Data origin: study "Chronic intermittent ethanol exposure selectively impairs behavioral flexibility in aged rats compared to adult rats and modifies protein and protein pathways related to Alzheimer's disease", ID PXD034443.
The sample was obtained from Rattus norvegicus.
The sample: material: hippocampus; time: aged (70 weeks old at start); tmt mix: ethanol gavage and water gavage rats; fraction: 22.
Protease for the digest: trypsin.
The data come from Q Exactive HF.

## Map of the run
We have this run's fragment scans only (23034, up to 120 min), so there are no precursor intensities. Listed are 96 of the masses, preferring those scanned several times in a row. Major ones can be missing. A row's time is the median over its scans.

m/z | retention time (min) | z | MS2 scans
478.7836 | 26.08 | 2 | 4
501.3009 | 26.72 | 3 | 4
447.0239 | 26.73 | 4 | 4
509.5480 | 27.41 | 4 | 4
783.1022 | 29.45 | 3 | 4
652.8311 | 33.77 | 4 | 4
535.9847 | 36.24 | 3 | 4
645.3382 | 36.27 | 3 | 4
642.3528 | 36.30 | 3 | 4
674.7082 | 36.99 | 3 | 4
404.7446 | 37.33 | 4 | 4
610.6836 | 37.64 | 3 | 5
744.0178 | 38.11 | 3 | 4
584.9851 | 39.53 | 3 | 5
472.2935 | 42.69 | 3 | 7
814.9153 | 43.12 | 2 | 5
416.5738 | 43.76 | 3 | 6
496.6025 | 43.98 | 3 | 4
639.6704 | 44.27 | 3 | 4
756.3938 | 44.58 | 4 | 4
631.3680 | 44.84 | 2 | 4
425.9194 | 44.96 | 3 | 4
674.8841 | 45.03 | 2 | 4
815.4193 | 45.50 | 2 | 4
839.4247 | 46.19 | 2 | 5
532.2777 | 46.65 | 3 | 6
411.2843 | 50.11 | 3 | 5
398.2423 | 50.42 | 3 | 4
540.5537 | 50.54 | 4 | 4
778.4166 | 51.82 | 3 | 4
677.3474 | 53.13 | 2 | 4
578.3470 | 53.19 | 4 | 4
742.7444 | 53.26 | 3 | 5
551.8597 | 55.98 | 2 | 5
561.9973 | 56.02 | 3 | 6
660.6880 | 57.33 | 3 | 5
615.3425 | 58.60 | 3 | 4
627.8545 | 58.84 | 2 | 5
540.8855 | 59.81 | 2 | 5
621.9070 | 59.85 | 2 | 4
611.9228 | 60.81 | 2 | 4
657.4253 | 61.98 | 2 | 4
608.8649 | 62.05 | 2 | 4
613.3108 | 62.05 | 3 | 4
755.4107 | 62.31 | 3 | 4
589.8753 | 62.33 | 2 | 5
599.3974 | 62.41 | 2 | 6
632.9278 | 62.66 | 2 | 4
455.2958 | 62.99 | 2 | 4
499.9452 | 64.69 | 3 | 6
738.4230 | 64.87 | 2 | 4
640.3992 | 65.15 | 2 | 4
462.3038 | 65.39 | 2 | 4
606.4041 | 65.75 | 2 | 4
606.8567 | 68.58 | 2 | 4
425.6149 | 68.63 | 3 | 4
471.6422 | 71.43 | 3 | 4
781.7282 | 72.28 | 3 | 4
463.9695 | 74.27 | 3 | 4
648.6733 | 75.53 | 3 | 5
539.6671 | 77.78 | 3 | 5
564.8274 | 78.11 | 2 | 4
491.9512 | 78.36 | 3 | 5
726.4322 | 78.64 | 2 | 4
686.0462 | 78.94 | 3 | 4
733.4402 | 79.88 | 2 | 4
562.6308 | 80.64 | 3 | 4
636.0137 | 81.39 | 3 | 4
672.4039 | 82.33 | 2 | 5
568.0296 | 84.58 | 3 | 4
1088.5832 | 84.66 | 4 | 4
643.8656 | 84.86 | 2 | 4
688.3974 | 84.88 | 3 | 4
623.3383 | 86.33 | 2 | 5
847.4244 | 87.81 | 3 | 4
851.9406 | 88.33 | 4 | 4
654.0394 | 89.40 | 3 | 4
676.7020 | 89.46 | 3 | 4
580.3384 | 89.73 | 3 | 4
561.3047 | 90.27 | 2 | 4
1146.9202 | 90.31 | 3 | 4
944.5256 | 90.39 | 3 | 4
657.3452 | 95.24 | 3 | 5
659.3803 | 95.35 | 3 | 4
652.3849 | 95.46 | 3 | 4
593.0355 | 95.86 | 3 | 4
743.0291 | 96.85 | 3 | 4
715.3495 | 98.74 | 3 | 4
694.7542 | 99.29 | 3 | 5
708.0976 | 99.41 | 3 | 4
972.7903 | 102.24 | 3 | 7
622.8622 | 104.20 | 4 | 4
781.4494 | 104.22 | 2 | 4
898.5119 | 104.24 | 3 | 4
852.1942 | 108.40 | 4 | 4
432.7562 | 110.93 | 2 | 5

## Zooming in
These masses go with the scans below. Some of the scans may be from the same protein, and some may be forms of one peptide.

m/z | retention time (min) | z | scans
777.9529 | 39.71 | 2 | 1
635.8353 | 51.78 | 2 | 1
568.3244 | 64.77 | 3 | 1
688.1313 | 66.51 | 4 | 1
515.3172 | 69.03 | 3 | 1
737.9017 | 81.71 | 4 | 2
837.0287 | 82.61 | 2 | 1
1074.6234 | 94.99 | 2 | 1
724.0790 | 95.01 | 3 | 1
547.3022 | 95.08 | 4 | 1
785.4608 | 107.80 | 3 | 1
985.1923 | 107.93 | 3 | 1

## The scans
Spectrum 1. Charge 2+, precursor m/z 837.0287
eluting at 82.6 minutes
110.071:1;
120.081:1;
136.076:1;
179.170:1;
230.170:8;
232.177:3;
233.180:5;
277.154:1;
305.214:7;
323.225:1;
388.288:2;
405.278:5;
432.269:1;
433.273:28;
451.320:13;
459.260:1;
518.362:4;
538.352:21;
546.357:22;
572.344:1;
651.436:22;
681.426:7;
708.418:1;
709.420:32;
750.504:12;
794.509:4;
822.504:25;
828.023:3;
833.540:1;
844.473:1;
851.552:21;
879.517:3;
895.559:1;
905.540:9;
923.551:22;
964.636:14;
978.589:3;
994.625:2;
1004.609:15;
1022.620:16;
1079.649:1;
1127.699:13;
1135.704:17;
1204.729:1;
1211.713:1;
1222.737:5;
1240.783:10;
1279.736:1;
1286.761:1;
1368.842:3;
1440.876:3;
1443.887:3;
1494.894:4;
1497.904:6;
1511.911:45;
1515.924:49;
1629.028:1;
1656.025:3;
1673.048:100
Proposed sequence: [+304.2071]-QLYLTVLSK[+304.2071], 99%
Protein: Exportin-1 (Xpo1, Q80U96)
Ions assigned: 136.076 Y immonium; 277.154 internal LY; 305.214 whole tag; 405.278 a1; 433.273 b1; 451.320 y1; 518.362 a2; 538.352 y2; 546.357 b2; 651.436 y3; 681.426 a3; 709.420 b3; 750.504 y4; 794.509 a4; 822.504 b4; 828.023 p-H2O++; 833.540 y5-H2O; 851.552 y5; 895.559 a5; 905.540 b5-H2O; 923.551 b5; 964.636 y6; 994.625 a6; 1004.609 b6-H2O; 1022.620 b6; 1127.699 y7; 1135.704 b7; 1204.729 b8-H2O; 1222.737 b8; 1240.783 y8; 1673.048 p

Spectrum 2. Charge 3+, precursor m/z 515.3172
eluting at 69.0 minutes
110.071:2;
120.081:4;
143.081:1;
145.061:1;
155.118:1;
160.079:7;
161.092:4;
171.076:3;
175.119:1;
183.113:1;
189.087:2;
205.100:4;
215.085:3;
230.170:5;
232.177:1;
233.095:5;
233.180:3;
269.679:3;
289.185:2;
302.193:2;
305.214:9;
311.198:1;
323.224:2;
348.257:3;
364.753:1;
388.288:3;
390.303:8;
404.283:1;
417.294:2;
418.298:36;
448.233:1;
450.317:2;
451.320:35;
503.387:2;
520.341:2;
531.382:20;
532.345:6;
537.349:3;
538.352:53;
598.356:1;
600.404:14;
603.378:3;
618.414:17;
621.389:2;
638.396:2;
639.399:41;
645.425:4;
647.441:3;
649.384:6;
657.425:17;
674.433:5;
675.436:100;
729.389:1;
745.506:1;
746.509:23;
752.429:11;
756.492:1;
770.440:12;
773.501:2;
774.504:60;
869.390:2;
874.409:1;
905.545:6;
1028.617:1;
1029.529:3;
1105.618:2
Proposed sequence: [+304.2071]-LISGVMTSK[+304.2071], 99%
Protein: Choline transporter-like protein 1 (Slc44a1, Q8VII6)
Ions assigned: 145.061 internal SG; 161.092 internal TS-CO; 171.076 internal TS-H2O; 189.087 internal TS; 205.100 internal MT-CO; 215.085 internal MT-H2O; 233.095 internal MT; 269.679 y2++; 305.214 whole tag; 311.198 y3-H2O++; 390.303 a1; 418.298 b1; 451.320 y1; 503.387 a2; 520.341 y2-H2O; 531.382 b2; 538.352 y2; 600.404 b3-H2O; 618.414 b3; 621.389 y3-H2O; 639.399 y3; 647.441 a4; 657.425 b4-H2O; 675.436 b4; 746.509 a5; 752.429 y4-H2O; 756.492 b5-H2O; 770.440 y4; 774.504 b5; 905.545 b6

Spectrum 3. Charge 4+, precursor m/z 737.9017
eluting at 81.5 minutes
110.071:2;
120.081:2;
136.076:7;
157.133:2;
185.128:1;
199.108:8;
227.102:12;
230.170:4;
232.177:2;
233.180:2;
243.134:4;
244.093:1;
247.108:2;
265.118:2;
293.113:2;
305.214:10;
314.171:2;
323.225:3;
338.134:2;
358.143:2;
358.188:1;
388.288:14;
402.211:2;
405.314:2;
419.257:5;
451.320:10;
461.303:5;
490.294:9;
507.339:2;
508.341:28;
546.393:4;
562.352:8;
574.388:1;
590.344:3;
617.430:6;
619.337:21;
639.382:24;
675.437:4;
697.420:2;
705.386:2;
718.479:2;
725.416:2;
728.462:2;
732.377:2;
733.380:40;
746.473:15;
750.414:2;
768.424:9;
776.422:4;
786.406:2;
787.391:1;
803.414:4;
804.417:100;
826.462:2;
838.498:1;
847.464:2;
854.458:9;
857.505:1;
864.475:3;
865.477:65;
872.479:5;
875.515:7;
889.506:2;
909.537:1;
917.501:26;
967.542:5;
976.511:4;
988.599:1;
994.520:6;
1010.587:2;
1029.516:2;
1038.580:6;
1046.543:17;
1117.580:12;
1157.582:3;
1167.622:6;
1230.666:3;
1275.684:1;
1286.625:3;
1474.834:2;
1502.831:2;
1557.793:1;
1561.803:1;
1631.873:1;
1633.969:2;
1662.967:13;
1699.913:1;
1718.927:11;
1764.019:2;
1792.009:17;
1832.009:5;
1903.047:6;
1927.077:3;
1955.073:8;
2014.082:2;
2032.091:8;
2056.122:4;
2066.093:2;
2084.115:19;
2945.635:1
Proposed sequence: [+304.2071]-NAENAIEALK[+304.2071]EYEPEMGK[+304.2071], 99%
Protein: Sarcoplasmic/endoplasmic reticulum calcium ATPase 2 (Atp2a2, P11507) (or a close relative)
Ions assigned: 136.076 Y immonium; 157.133 internal AI-CO; 185.128 internal AI; 199.108 internal EP-CO; 227.102 internal EP; 243.134 internal IE; 244.093 internal EN; 265.118 internal EY-CO; 293.113 internal EY; 305.214 whole tag; 314.171 internal AIE; 358.143 internal PEM; 419.257 b1; 451.320 y1; 490.294 b2; 508.341 y2; 546.393 internal LK[+304.2071]; 562.352 internal K[+304.2071]E; 617.430 internal ALK[+304.2071]; 619.337 b3; 639.382 y3; 675.437 internal LK[+304.2071]E; 705.386 a4; 725.416 internal K[+304.2071]EY; 733.380 b4; 746.473 internal EALK[+304.2071]; 750.414 y4-H2O; 768.424 y4; 776.422 a5; 786.406 b5-H2O; 787.391 b5-NH3; 804.417 b5; 838.498 internal LK[+304.2071]EY; 847.464 y5-H2O; 854.458 internal K[+304.2071]EYE; 865.477 y5; 889.506 a6; 917.501 b6; 976.511 y6-H2O; 994.520 y6; 1029.516 b7-NH3; 1046.543 b7; 1117.580 b8; 1157.582 y7; 1230.666 b9; 1286.625 y8; 1662.967 b10; 1718.927 y9; 1764.019 a11; 1792.009 b11; 1832.009 y10; 1903.047 y11; 1927.077 a12; 1955.073 b12; 2014.082 y12-H2O; 2032.091 y12; 2056.122 a13; 2066.093 b13-H2O; 2084.115 b13

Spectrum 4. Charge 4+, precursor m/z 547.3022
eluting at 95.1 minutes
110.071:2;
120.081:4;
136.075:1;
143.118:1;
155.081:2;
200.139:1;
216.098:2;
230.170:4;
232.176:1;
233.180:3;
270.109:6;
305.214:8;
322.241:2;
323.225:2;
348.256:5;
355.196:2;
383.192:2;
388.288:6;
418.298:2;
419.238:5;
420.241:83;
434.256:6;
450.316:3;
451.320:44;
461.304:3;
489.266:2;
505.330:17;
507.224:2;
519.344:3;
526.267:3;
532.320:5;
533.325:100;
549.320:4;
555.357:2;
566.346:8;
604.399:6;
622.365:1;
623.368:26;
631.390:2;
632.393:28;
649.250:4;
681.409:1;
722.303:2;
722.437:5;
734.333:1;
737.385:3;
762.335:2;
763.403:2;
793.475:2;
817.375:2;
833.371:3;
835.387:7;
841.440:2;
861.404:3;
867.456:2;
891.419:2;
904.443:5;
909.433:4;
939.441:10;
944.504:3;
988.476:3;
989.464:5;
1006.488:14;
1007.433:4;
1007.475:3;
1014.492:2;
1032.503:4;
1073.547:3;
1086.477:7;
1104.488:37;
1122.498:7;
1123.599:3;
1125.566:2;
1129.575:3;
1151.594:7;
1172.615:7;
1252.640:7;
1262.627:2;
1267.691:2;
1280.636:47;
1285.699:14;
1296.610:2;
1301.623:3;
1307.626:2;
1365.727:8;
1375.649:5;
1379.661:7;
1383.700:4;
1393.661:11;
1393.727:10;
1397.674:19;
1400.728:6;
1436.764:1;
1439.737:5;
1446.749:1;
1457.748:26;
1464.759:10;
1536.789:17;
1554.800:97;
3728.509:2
Proposed sequence: [+304.2071]-DIVPGDIVEIAVGDK[+304.2071] with a calcium ion in place of two protons (+37.947 Da); the site is not settled, 90%
Protein: Sarcoplasmic/endoplasmic reticulum calcium ATPase 2 (Atp2a2, P11507)
Ions assigned: 155.081 internal PG; 270.109 internal PGD; 305.214 whole tag; 383.192 internal PGDI; 420.241 b1; 451.320 y1; 505.330 a2; 533.325 b2; 549.320 y2-NH3; 566.346 y2; 604.399 a3; 623.368 y3; 632.393 b3; 649.250 internal PGDIVE[+37.9469]; 722.437 y4; 793.475 y5; 1073.547 y7; 1172.615 y8; 1252.640 a9; 1262.627 b9-H2O; 1267.691 y9-H2O; 1280.636 b9; 1285.699 y9; 1365.727 a10; 1383.700 y10-NH3; 1393.727 b10; 1400.728 y10; 1436.764 a11; 1439.737 y11-H2O; 1446.749 b11-H2O; 1457.748 y11; 1464.759 b11; 1536.789 y12-H2O; 1554.800 y12

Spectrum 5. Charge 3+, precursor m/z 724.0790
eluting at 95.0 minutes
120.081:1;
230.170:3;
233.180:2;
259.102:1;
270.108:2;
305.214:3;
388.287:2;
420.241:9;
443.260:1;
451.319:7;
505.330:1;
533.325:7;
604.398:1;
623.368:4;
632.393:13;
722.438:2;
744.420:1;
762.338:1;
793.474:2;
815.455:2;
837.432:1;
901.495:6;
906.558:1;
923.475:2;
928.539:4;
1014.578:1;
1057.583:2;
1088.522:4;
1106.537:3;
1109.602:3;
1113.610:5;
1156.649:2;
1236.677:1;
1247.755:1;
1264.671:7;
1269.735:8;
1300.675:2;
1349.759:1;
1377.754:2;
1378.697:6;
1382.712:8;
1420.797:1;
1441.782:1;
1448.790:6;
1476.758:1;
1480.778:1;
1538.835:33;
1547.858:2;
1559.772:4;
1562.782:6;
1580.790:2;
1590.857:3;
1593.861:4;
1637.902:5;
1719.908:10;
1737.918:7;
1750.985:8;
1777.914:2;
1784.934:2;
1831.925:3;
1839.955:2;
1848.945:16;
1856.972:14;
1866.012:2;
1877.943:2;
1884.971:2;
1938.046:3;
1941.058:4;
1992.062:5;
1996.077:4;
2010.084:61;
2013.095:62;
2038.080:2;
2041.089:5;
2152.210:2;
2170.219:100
Compared with scan 4, this peptide measures about 15.96 Da lighter. Shared peaks include that scan's b1, b2, b3, y1, y3, y4 and y5. Moved by the same mass: that scan's b9 to 1264.671, b10 to 1377.754, b11 to 1448.790, y7 to 1057.583, y8 to 1156.649.
Proposed sequence: [+304.2071]-DIVPGDIVEIAVGDK[+304.2071] + a sodium ion in place of a proton (+21.982 Da) (site open), 90%
Protein: Sarcoplasmic/endoplasmic reticulum calcium ATPase 2 (Atp2a2, P11507)
Ions assigned: 270.108 internal PGD; 305.214 whole tag; 420.241 b1; 451.319 y1; 505.330 a2; 533.325 b2; 604.398 a3; 623.368 y3; 632.393 b3; 722.438 y4; 793.474 y5; 901.495 b6; 906.558 y6; 1014.578 b7; 1057.583 y7; 1156.649 y8; 1236.677 a9; 1264.671 b9; 1269.735 y9; 1349.759 a10; 1377.754 b10; 1420.797 a11; 1441.782 y11; 1448.790 b11; 1538.835 y12; 1547.858 b12; 1637.902 y13; 1719.908 b14; 1750.985 y14; 2170.219 p

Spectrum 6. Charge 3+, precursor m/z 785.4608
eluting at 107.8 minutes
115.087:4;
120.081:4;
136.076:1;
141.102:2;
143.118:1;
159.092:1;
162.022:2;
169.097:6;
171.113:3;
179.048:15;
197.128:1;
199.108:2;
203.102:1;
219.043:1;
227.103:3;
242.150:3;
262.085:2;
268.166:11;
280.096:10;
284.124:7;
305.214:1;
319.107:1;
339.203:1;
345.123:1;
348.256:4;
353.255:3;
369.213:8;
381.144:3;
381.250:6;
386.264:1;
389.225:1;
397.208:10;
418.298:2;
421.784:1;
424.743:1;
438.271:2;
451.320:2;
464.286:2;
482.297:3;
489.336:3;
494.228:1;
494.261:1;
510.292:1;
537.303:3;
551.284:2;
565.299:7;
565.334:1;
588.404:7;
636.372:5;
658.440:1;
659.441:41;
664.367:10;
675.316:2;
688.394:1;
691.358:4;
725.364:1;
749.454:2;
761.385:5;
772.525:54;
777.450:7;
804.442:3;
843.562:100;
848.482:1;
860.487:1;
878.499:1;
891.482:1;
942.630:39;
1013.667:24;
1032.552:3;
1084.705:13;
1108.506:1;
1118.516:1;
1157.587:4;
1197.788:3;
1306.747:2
Proposed sequence: [+304.2071]-IAVALAVAAIPEGLPAVITTC[+57.0215], 99%
Protein: Sarcoplasmic/endoplasmic reticulum calcium ATPase 2 (Atp2a2, P11507) (or a close relative)
Ions assigned: 141.102 internal PA-CO; 143.118 internal AV-CO; 169.097 internal PA; 171.113 internal AV; 179.048 y1; 199.108 internal PE-CO; 203.102 internal TT; 227.103 internal PE; 242.150 internal AVA; 262.085 y2-H2O; 268.166 internal GLP; 280.096 y2; 284.124 internal PEG; 305.214 whole tag; 339.203 internal GLPA; 381.144 y3; 381.250 internal LPAV; 397.208 internal IPEG; 418.298 b1; 482.297 internal PAVIT; 489.336 b2; 494.228 y4; 494.261 internal PEGLP; 565.299 internal PEGLPA; 588.404 b3; 659.441 b4; 761.385 y7; 772.525 b5; 843.562 b6; 942.630 b7; 1013.667 b8; 1084.705 b9; 1157.587 y11; 1197.788 b10

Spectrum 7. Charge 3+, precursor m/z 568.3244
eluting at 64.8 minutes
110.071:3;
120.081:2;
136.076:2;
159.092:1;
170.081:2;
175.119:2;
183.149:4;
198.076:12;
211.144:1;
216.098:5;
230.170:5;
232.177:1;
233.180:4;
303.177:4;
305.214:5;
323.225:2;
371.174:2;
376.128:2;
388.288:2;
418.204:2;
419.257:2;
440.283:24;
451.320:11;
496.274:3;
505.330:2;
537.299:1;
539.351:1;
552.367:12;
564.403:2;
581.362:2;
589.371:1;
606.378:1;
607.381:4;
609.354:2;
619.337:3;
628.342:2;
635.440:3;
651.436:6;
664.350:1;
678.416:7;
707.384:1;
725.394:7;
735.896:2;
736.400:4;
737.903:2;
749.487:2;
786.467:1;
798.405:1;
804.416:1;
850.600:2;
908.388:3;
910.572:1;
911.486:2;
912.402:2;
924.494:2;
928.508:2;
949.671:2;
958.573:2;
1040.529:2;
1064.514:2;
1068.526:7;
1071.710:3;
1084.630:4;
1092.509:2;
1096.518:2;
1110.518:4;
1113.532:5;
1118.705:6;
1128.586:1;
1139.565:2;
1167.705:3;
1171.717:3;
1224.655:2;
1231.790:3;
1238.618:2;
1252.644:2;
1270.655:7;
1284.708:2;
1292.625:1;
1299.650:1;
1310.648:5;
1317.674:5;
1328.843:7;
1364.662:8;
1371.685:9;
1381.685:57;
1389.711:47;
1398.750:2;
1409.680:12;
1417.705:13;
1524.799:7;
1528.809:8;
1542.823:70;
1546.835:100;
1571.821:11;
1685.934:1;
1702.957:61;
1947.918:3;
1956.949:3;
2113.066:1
Proposed sequence: [+304.2071]-NAENAIEALK[+304.2071] + a sodium ion in place of a proton (+21.982 Da) (site open), 40%; or something unlisted, 60%
Protein: Sarcoplasmic/endoplasmic reticulum calcium ATPase 2 (Atp2a2, P11507) (or a close relative), if the peptide is right
Ions assigned: 305.214 whole tag; 419.257 b1; 451.320 y1; 564.403 y2; 619.337 b3; 635.440 y3; 786.467 y4; 804.416 b5; 1040.529 a7; 1068.526 b7; 1084.630 y7; 1139.565 b8; 1224.655 a9; 1252.644 b9; 1284.708 y9; 1702.957 p

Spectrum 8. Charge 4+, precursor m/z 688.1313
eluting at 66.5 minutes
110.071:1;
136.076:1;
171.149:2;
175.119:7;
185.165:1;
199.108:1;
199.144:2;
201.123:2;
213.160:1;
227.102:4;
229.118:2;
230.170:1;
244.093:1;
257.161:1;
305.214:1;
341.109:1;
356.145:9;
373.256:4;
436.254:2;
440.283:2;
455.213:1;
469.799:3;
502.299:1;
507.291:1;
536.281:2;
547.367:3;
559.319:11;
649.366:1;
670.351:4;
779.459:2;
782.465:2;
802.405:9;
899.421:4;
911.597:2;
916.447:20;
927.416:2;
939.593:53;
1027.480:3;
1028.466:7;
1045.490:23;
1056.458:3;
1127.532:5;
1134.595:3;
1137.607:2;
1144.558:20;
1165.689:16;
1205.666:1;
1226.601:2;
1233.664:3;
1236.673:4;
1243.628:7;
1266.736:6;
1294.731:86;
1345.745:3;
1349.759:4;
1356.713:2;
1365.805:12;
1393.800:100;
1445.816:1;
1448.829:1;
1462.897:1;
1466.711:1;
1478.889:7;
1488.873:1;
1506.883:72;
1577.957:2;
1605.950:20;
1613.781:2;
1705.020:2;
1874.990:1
Proposed sequence: [+304.2071]-MAK[+304.2071]PEEVLVVENDQGEVVR, 99%
Protein: Exportin-1 (Xpo1, Q80U96)
Ions assigned: 171.149 internal VV-CO; 175.119 y1; 185.165 internal VL-CO; 199.108 internal PE-CO; 199.144 internal VV; 201.123 internal EV-CO; 213.160 internal VL; 227.102 internal PE; 229.118 internal EV; 244.093 internal EN; 257.161 y2-NH3; 305.214 whole tag; 356.145 internal PEE; 373.256 y3; 436.254 b1; 455.213 internal PEEV; 502.299 y4; 507.291 b2; 559.319 y5; 670.351 y6-NH3; 802.405 y7; 899.421 y8-NH3; 911.597 a3; 916.447 y8; 939.593 b3; 1027.480 y9-H2O; 1028.466 y9-NH3; 1045.490 y9; 1127.532 y10-NH3; 1144.558 y10; 1165.689 b5; 1226.601 y11-NH3; 1243.628 y11; 1266.736 a6; 1294.731 b6; 1356.713 y12; 1365.805 a7; 1393.800 b7; 1478.889 a8; 1488.873 b8-H2O; 1506.883 b8; 1577.957 a9; 1605.950 b9; 1705.020 b10

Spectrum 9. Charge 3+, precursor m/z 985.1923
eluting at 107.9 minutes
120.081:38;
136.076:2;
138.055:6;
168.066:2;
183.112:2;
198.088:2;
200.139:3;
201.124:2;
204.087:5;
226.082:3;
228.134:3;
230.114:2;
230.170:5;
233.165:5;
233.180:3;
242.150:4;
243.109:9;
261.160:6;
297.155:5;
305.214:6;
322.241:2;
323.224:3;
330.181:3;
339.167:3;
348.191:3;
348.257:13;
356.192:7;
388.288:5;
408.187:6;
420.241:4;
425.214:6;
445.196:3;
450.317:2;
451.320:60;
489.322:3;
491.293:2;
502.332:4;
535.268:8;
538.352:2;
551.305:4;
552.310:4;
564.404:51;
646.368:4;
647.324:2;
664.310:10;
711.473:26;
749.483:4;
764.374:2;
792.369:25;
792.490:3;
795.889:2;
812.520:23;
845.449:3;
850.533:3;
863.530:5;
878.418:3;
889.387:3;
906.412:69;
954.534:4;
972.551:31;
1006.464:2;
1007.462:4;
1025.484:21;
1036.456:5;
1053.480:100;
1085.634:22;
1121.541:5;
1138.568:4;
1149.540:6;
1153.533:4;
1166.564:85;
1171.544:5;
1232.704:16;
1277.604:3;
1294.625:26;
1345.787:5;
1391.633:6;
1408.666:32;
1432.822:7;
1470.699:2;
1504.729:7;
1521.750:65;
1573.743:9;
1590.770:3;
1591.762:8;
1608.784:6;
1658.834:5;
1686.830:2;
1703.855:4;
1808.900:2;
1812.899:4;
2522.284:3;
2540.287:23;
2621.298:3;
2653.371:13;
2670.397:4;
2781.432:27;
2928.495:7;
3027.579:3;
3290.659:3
Proposed sequence: [+304.2071]-DDEQNFIQNLSLFLC[+57.0215]TFLK[+304.2071], 99%
Protein: Exportin-1 (Xpo1, Q80U96)
Ions assigned: 120.081 F immonium; 183.112 internal LS-H2O; 200.139 internal NL-CO; 201.124 internal LS; 228.134 internal NL; 233.165 internal FI-CO; 242.150 internal IQ; 243.109 internal QN; 261.160 internal FI; 305.214 whole tag; 330.181 internal SLF-H2O; 348.191 internal SLF; 356.192 internal IQN; 420.241 b1; 451.320 y1; 535.268 b2; 564.404 y2; 664.310 b3; 711.473 y3; 764.374 a4; 792.369 b4; 812.520 y4; 845.449 y18+++; 878.418 a5; 889.387 b5-NH3; 906.412 b5; 954.534 y5-H2O; 972.551 y5; 1025.484 a6; 1036.456 b6-NH3; 1053.480 b6; 1085.634 y6; 1138.568 a7; 1149.540 b7-NH3; 1166.564 b7; 1232.704 y7; 1277.604 b8-NH3; 1294.625 b8; 1345.787 y8; 1391.633 b9-NH3; 1408.666 b9; 1432.822 y9; 1504.729 b10-NH3; 1521.750 b10; 1590.770 b11-H2O; 1591.762 b11-NH3; 1608.784 b11; 1703.855 b12-H2O

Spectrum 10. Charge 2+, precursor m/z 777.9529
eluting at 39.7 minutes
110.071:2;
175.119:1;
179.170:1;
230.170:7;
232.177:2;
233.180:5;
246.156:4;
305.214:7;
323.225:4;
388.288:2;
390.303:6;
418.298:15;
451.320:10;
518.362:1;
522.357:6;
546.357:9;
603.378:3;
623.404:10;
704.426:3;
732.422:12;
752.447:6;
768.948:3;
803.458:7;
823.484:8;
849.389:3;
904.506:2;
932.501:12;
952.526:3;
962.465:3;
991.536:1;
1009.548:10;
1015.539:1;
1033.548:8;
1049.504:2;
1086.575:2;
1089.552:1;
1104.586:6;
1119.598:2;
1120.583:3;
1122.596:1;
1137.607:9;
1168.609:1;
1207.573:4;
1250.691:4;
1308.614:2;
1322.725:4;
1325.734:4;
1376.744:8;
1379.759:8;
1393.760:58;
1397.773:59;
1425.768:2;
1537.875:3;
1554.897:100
Proposed sequence: [+304.2071]-LQGEAETAK[+304.2071], 99%
Protein: Sterile alpha motif domain containing 12 (Samd12, A0ABK0LW70)
Ions assigned: 305.214 whole tag; 390.303 a1; 418.298 b1; 451.320 y1; 518.362 a2; 522.357 y2; 546.357 b2; 603.378 b3; 623.404 y3; 704.426 a4; 732.422 b4; 752.447 y4; 768.948 p-H2O++; 803.458 b5; 823.484 y5; 904.506 a6; 932.501 b6; 952.526 y6; 991.536 y7-H2O; 1009.548 y7; 1015.539 b7-H2O; 1033.548 b7; 1086.575 b8-H2O; 1104.586 b8; 1119.598 y8-H2O; 1120.583 y8-NH3; 1137.607 y8; 1554.897 p

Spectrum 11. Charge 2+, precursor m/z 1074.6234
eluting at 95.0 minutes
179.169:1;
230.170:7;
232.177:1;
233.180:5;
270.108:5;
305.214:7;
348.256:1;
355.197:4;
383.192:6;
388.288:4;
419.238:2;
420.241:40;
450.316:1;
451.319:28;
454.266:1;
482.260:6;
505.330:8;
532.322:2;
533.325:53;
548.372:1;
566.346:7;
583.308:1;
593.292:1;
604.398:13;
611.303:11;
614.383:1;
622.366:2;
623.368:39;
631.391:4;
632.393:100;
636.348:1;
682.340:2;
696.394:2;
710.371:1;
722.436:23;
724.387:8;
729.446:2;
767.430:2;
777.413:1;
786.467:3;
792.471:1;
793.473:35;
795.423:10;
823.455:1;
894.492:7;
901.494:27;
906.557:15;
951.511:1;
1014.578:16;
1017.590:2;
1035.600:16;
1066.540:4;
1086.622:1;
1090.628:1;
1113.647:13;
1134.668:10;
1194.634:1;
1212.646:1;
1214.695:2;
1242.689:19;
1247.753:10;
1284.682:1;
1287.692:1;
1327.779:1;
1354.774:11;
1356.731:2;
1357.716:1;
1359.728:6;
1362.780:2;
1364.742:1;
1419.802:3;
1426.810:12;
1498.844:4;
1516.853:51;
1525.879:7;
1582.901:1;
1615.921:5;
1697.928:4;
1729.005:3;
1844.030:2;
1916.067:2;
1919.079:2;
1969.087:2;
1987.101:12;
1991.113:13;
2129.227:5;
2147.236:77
Relative to scan 5, the neutral mass is about 21.98 Da lighter. The peaks in common include that scan's b3, b6, b7, y1, y3, y4, y5 and y6. Shifted by that mass: scan 5's b9 to 1242.689, b11 to 1426.810, b12 to 1525.879, b14 to 1697.928, y7 to 1035.600.
Proposed sequence: [+304.2071]-DIVPGDIVEIAVGDK[+304.2071], 99%
Protein: Sarcoplasmic/endoplasmic reticulum calcium ATPase 2 (Atp2a2, P11507)
Ions assigned: 270.108 internal PGD; 305.214 whole tag; 383.192 internal PGDI; 420.241 b1; 451.319 y1; 482.260 internal PGDIV; 505.330 a2; 533.325 b2; 566.346 y2; 604.398 a3; 611.303 internal PGDIVE; 614.383 b3-H2O; 623.368 y3; 632.393 b3; 722.436 y4; 729.446 b4; 786.467 b5; 793.473 y5; 901.494 b6; 906.557 y6; 1014.578 b7; 1017.590 y7-H2O; 1035.600 y7; 1113.647 b8; 1134.668 y8; 1214.695 a9; 1242.689 b9; 1247.753 y9; 1362.780 y10; 1419.802 y11; 1426.810 b11; 1498.844 y12-H2O; 1516.853 y12; 1525.879 b12; 1582.901 b13; 1615.921 y13; 1697.928 b14; 1729.005 y14

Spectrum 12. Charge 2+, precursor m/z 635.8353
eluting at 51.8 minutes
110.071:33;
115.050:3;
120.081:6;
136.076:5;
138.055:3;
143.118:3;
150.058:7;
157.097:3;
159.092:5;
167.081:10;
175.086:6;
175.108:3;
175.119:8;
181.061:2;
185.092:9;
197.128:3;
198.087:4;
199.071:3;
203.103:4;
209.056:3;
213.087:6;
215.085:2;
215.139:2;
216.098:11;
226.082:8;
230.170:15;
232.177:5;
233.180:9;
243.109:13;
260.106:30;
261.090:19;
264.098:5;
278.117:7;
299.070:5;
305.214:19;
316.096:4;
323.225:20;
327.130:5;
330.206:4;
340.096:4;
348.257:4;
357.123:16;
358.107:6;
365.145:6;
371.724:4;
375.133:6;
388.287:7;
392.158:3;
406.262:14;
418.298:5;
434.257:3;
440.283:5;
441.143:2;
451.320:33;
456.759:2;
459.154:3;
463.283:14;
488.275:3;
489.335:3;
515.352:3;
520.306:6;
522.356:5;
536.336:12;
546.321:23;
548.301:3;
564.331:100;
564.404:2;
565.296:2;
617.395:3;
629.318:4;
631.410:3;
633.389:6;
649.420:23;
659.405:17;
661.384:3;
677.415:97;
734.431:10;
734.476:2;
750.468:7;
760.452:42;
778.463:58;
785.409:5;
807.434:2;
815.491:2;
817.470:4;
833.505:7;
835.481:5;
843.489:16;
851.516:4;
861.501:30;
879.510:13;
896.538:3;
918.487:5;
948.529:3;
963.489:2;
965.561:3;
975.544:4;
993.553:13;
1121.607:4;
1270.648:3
Proposed sequence: [+304.2071]-TGTLTTNQM, 99%
Protein: Sarcoplasmic/endoplasmic reticulum calcium ATPase 2 (Atp2a2, P11507) (or a close relative)
Ions assigned: 150.058 y1; 175.108 internal TT-CO; 185.092 internal TT-H2O; 197.128 internal TL-H2O; 198.087 internal TN-H2O; 203.103 internal TT; 215.139 internal TL; 216.098 internal TN; 243.109 internal NQ; 260.106 y2-H2O; 261.090 y2-NH3; 278.117 y2; 305.214 whole tag; 375.133 y3-NH3; 392.158 y3; 406.262 b1; 463.283 b2; 536.336 a3; 546.321 b3-H2O; 564.331 b3; 649.420 a4; 659.405 b4-H2O; 677.415 b4; 750.468 a5; 760.452 b5-H2O; 778.463 b5; 851.516 a6; 861.501 b6-H2O; 879.510 b6; 965.561 a7; 975.544 b7-H2O; 993.553 b7; 1121.607 b8

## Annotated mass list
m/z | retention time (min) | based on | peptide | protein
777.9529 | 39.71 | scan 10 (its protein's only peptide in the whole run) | [+304.2071]-LQGEAETAK[+304.2071] | Samd12 (rests on one peptide)
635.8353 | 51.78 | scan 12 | [+304.2071]-TGTLTTNQM | Atp2a2 (or a close relative)
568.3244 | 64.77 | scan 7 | [+304.2071]-NAENAIEALK[+304.2071] + a sodium ion in place of a proton (+21.982 Da) (site open) (only a guess) | Atp2a2 (or a close relative), if the peptide is right
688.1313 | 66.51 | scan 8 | [+304.2071]-MAK[+304.2071]PEEVLVVENDQGEVVR | Xpo1
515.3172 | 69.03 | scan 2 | [+304.2071]-LISGVMTSK[+304.2071] | Slc44a1
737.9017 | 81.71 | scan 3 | [+304.2071]-NAENAIEALK[+304.2071]EYEPEMGK[+304.2071] | Atp2a2 (or a close relative)
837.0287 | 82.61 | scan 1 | [+304.2071]-QLYLTVLSK[+304.2071] | Xpo1
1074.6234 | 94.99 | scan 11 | [+304.2071]-DIVPGDIVEIAVGDK[+304.2071] | Atp2a2
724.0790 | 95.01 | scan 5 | [+304.2071]-DIVPGDIVEIAVGDK[+304.2071], carrying a sodium ion in place of a proton (+21.982 Da) at an undetermined site | Atp2a2
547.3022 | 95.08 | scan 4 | [+304.2071]-DIVPGDIVEIAVGDK[+304.2071] and a calcium ion in place of two protons (+37.947 Da), position not fixed by the fragments | Atp2a2
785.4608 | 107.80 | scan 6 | [+304.2071]-IAVALAVAAIPEGLPAVITTC[+57.0215] | Atp2a2 (or a close relative)
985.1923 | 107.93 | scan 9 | [+304.2071]-DDEQNFIQNLSLFLC[+57.0215]TFLK[+304.2071] | Xpo1

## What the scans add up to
- Scans 1, 8 and 9: 3 peptides of Exportin-1 (Xpo1, Q80U96). These scans cover residues 313-331, 407-415 and 424-442 of its 1071 residues.
- Scans 3, 4, 5, 6, 11 and 12: 4 peptides of Sarcoplasmic/endoplasmic reticulum calcium ATPase 2 (Atp2a2, P11507). These scans cover residues 111-128, 144-158, 298-318 and 353-361 of its 1043 residues. 3 of the peptides could also come from a close relative. Scan 7 may belong here too.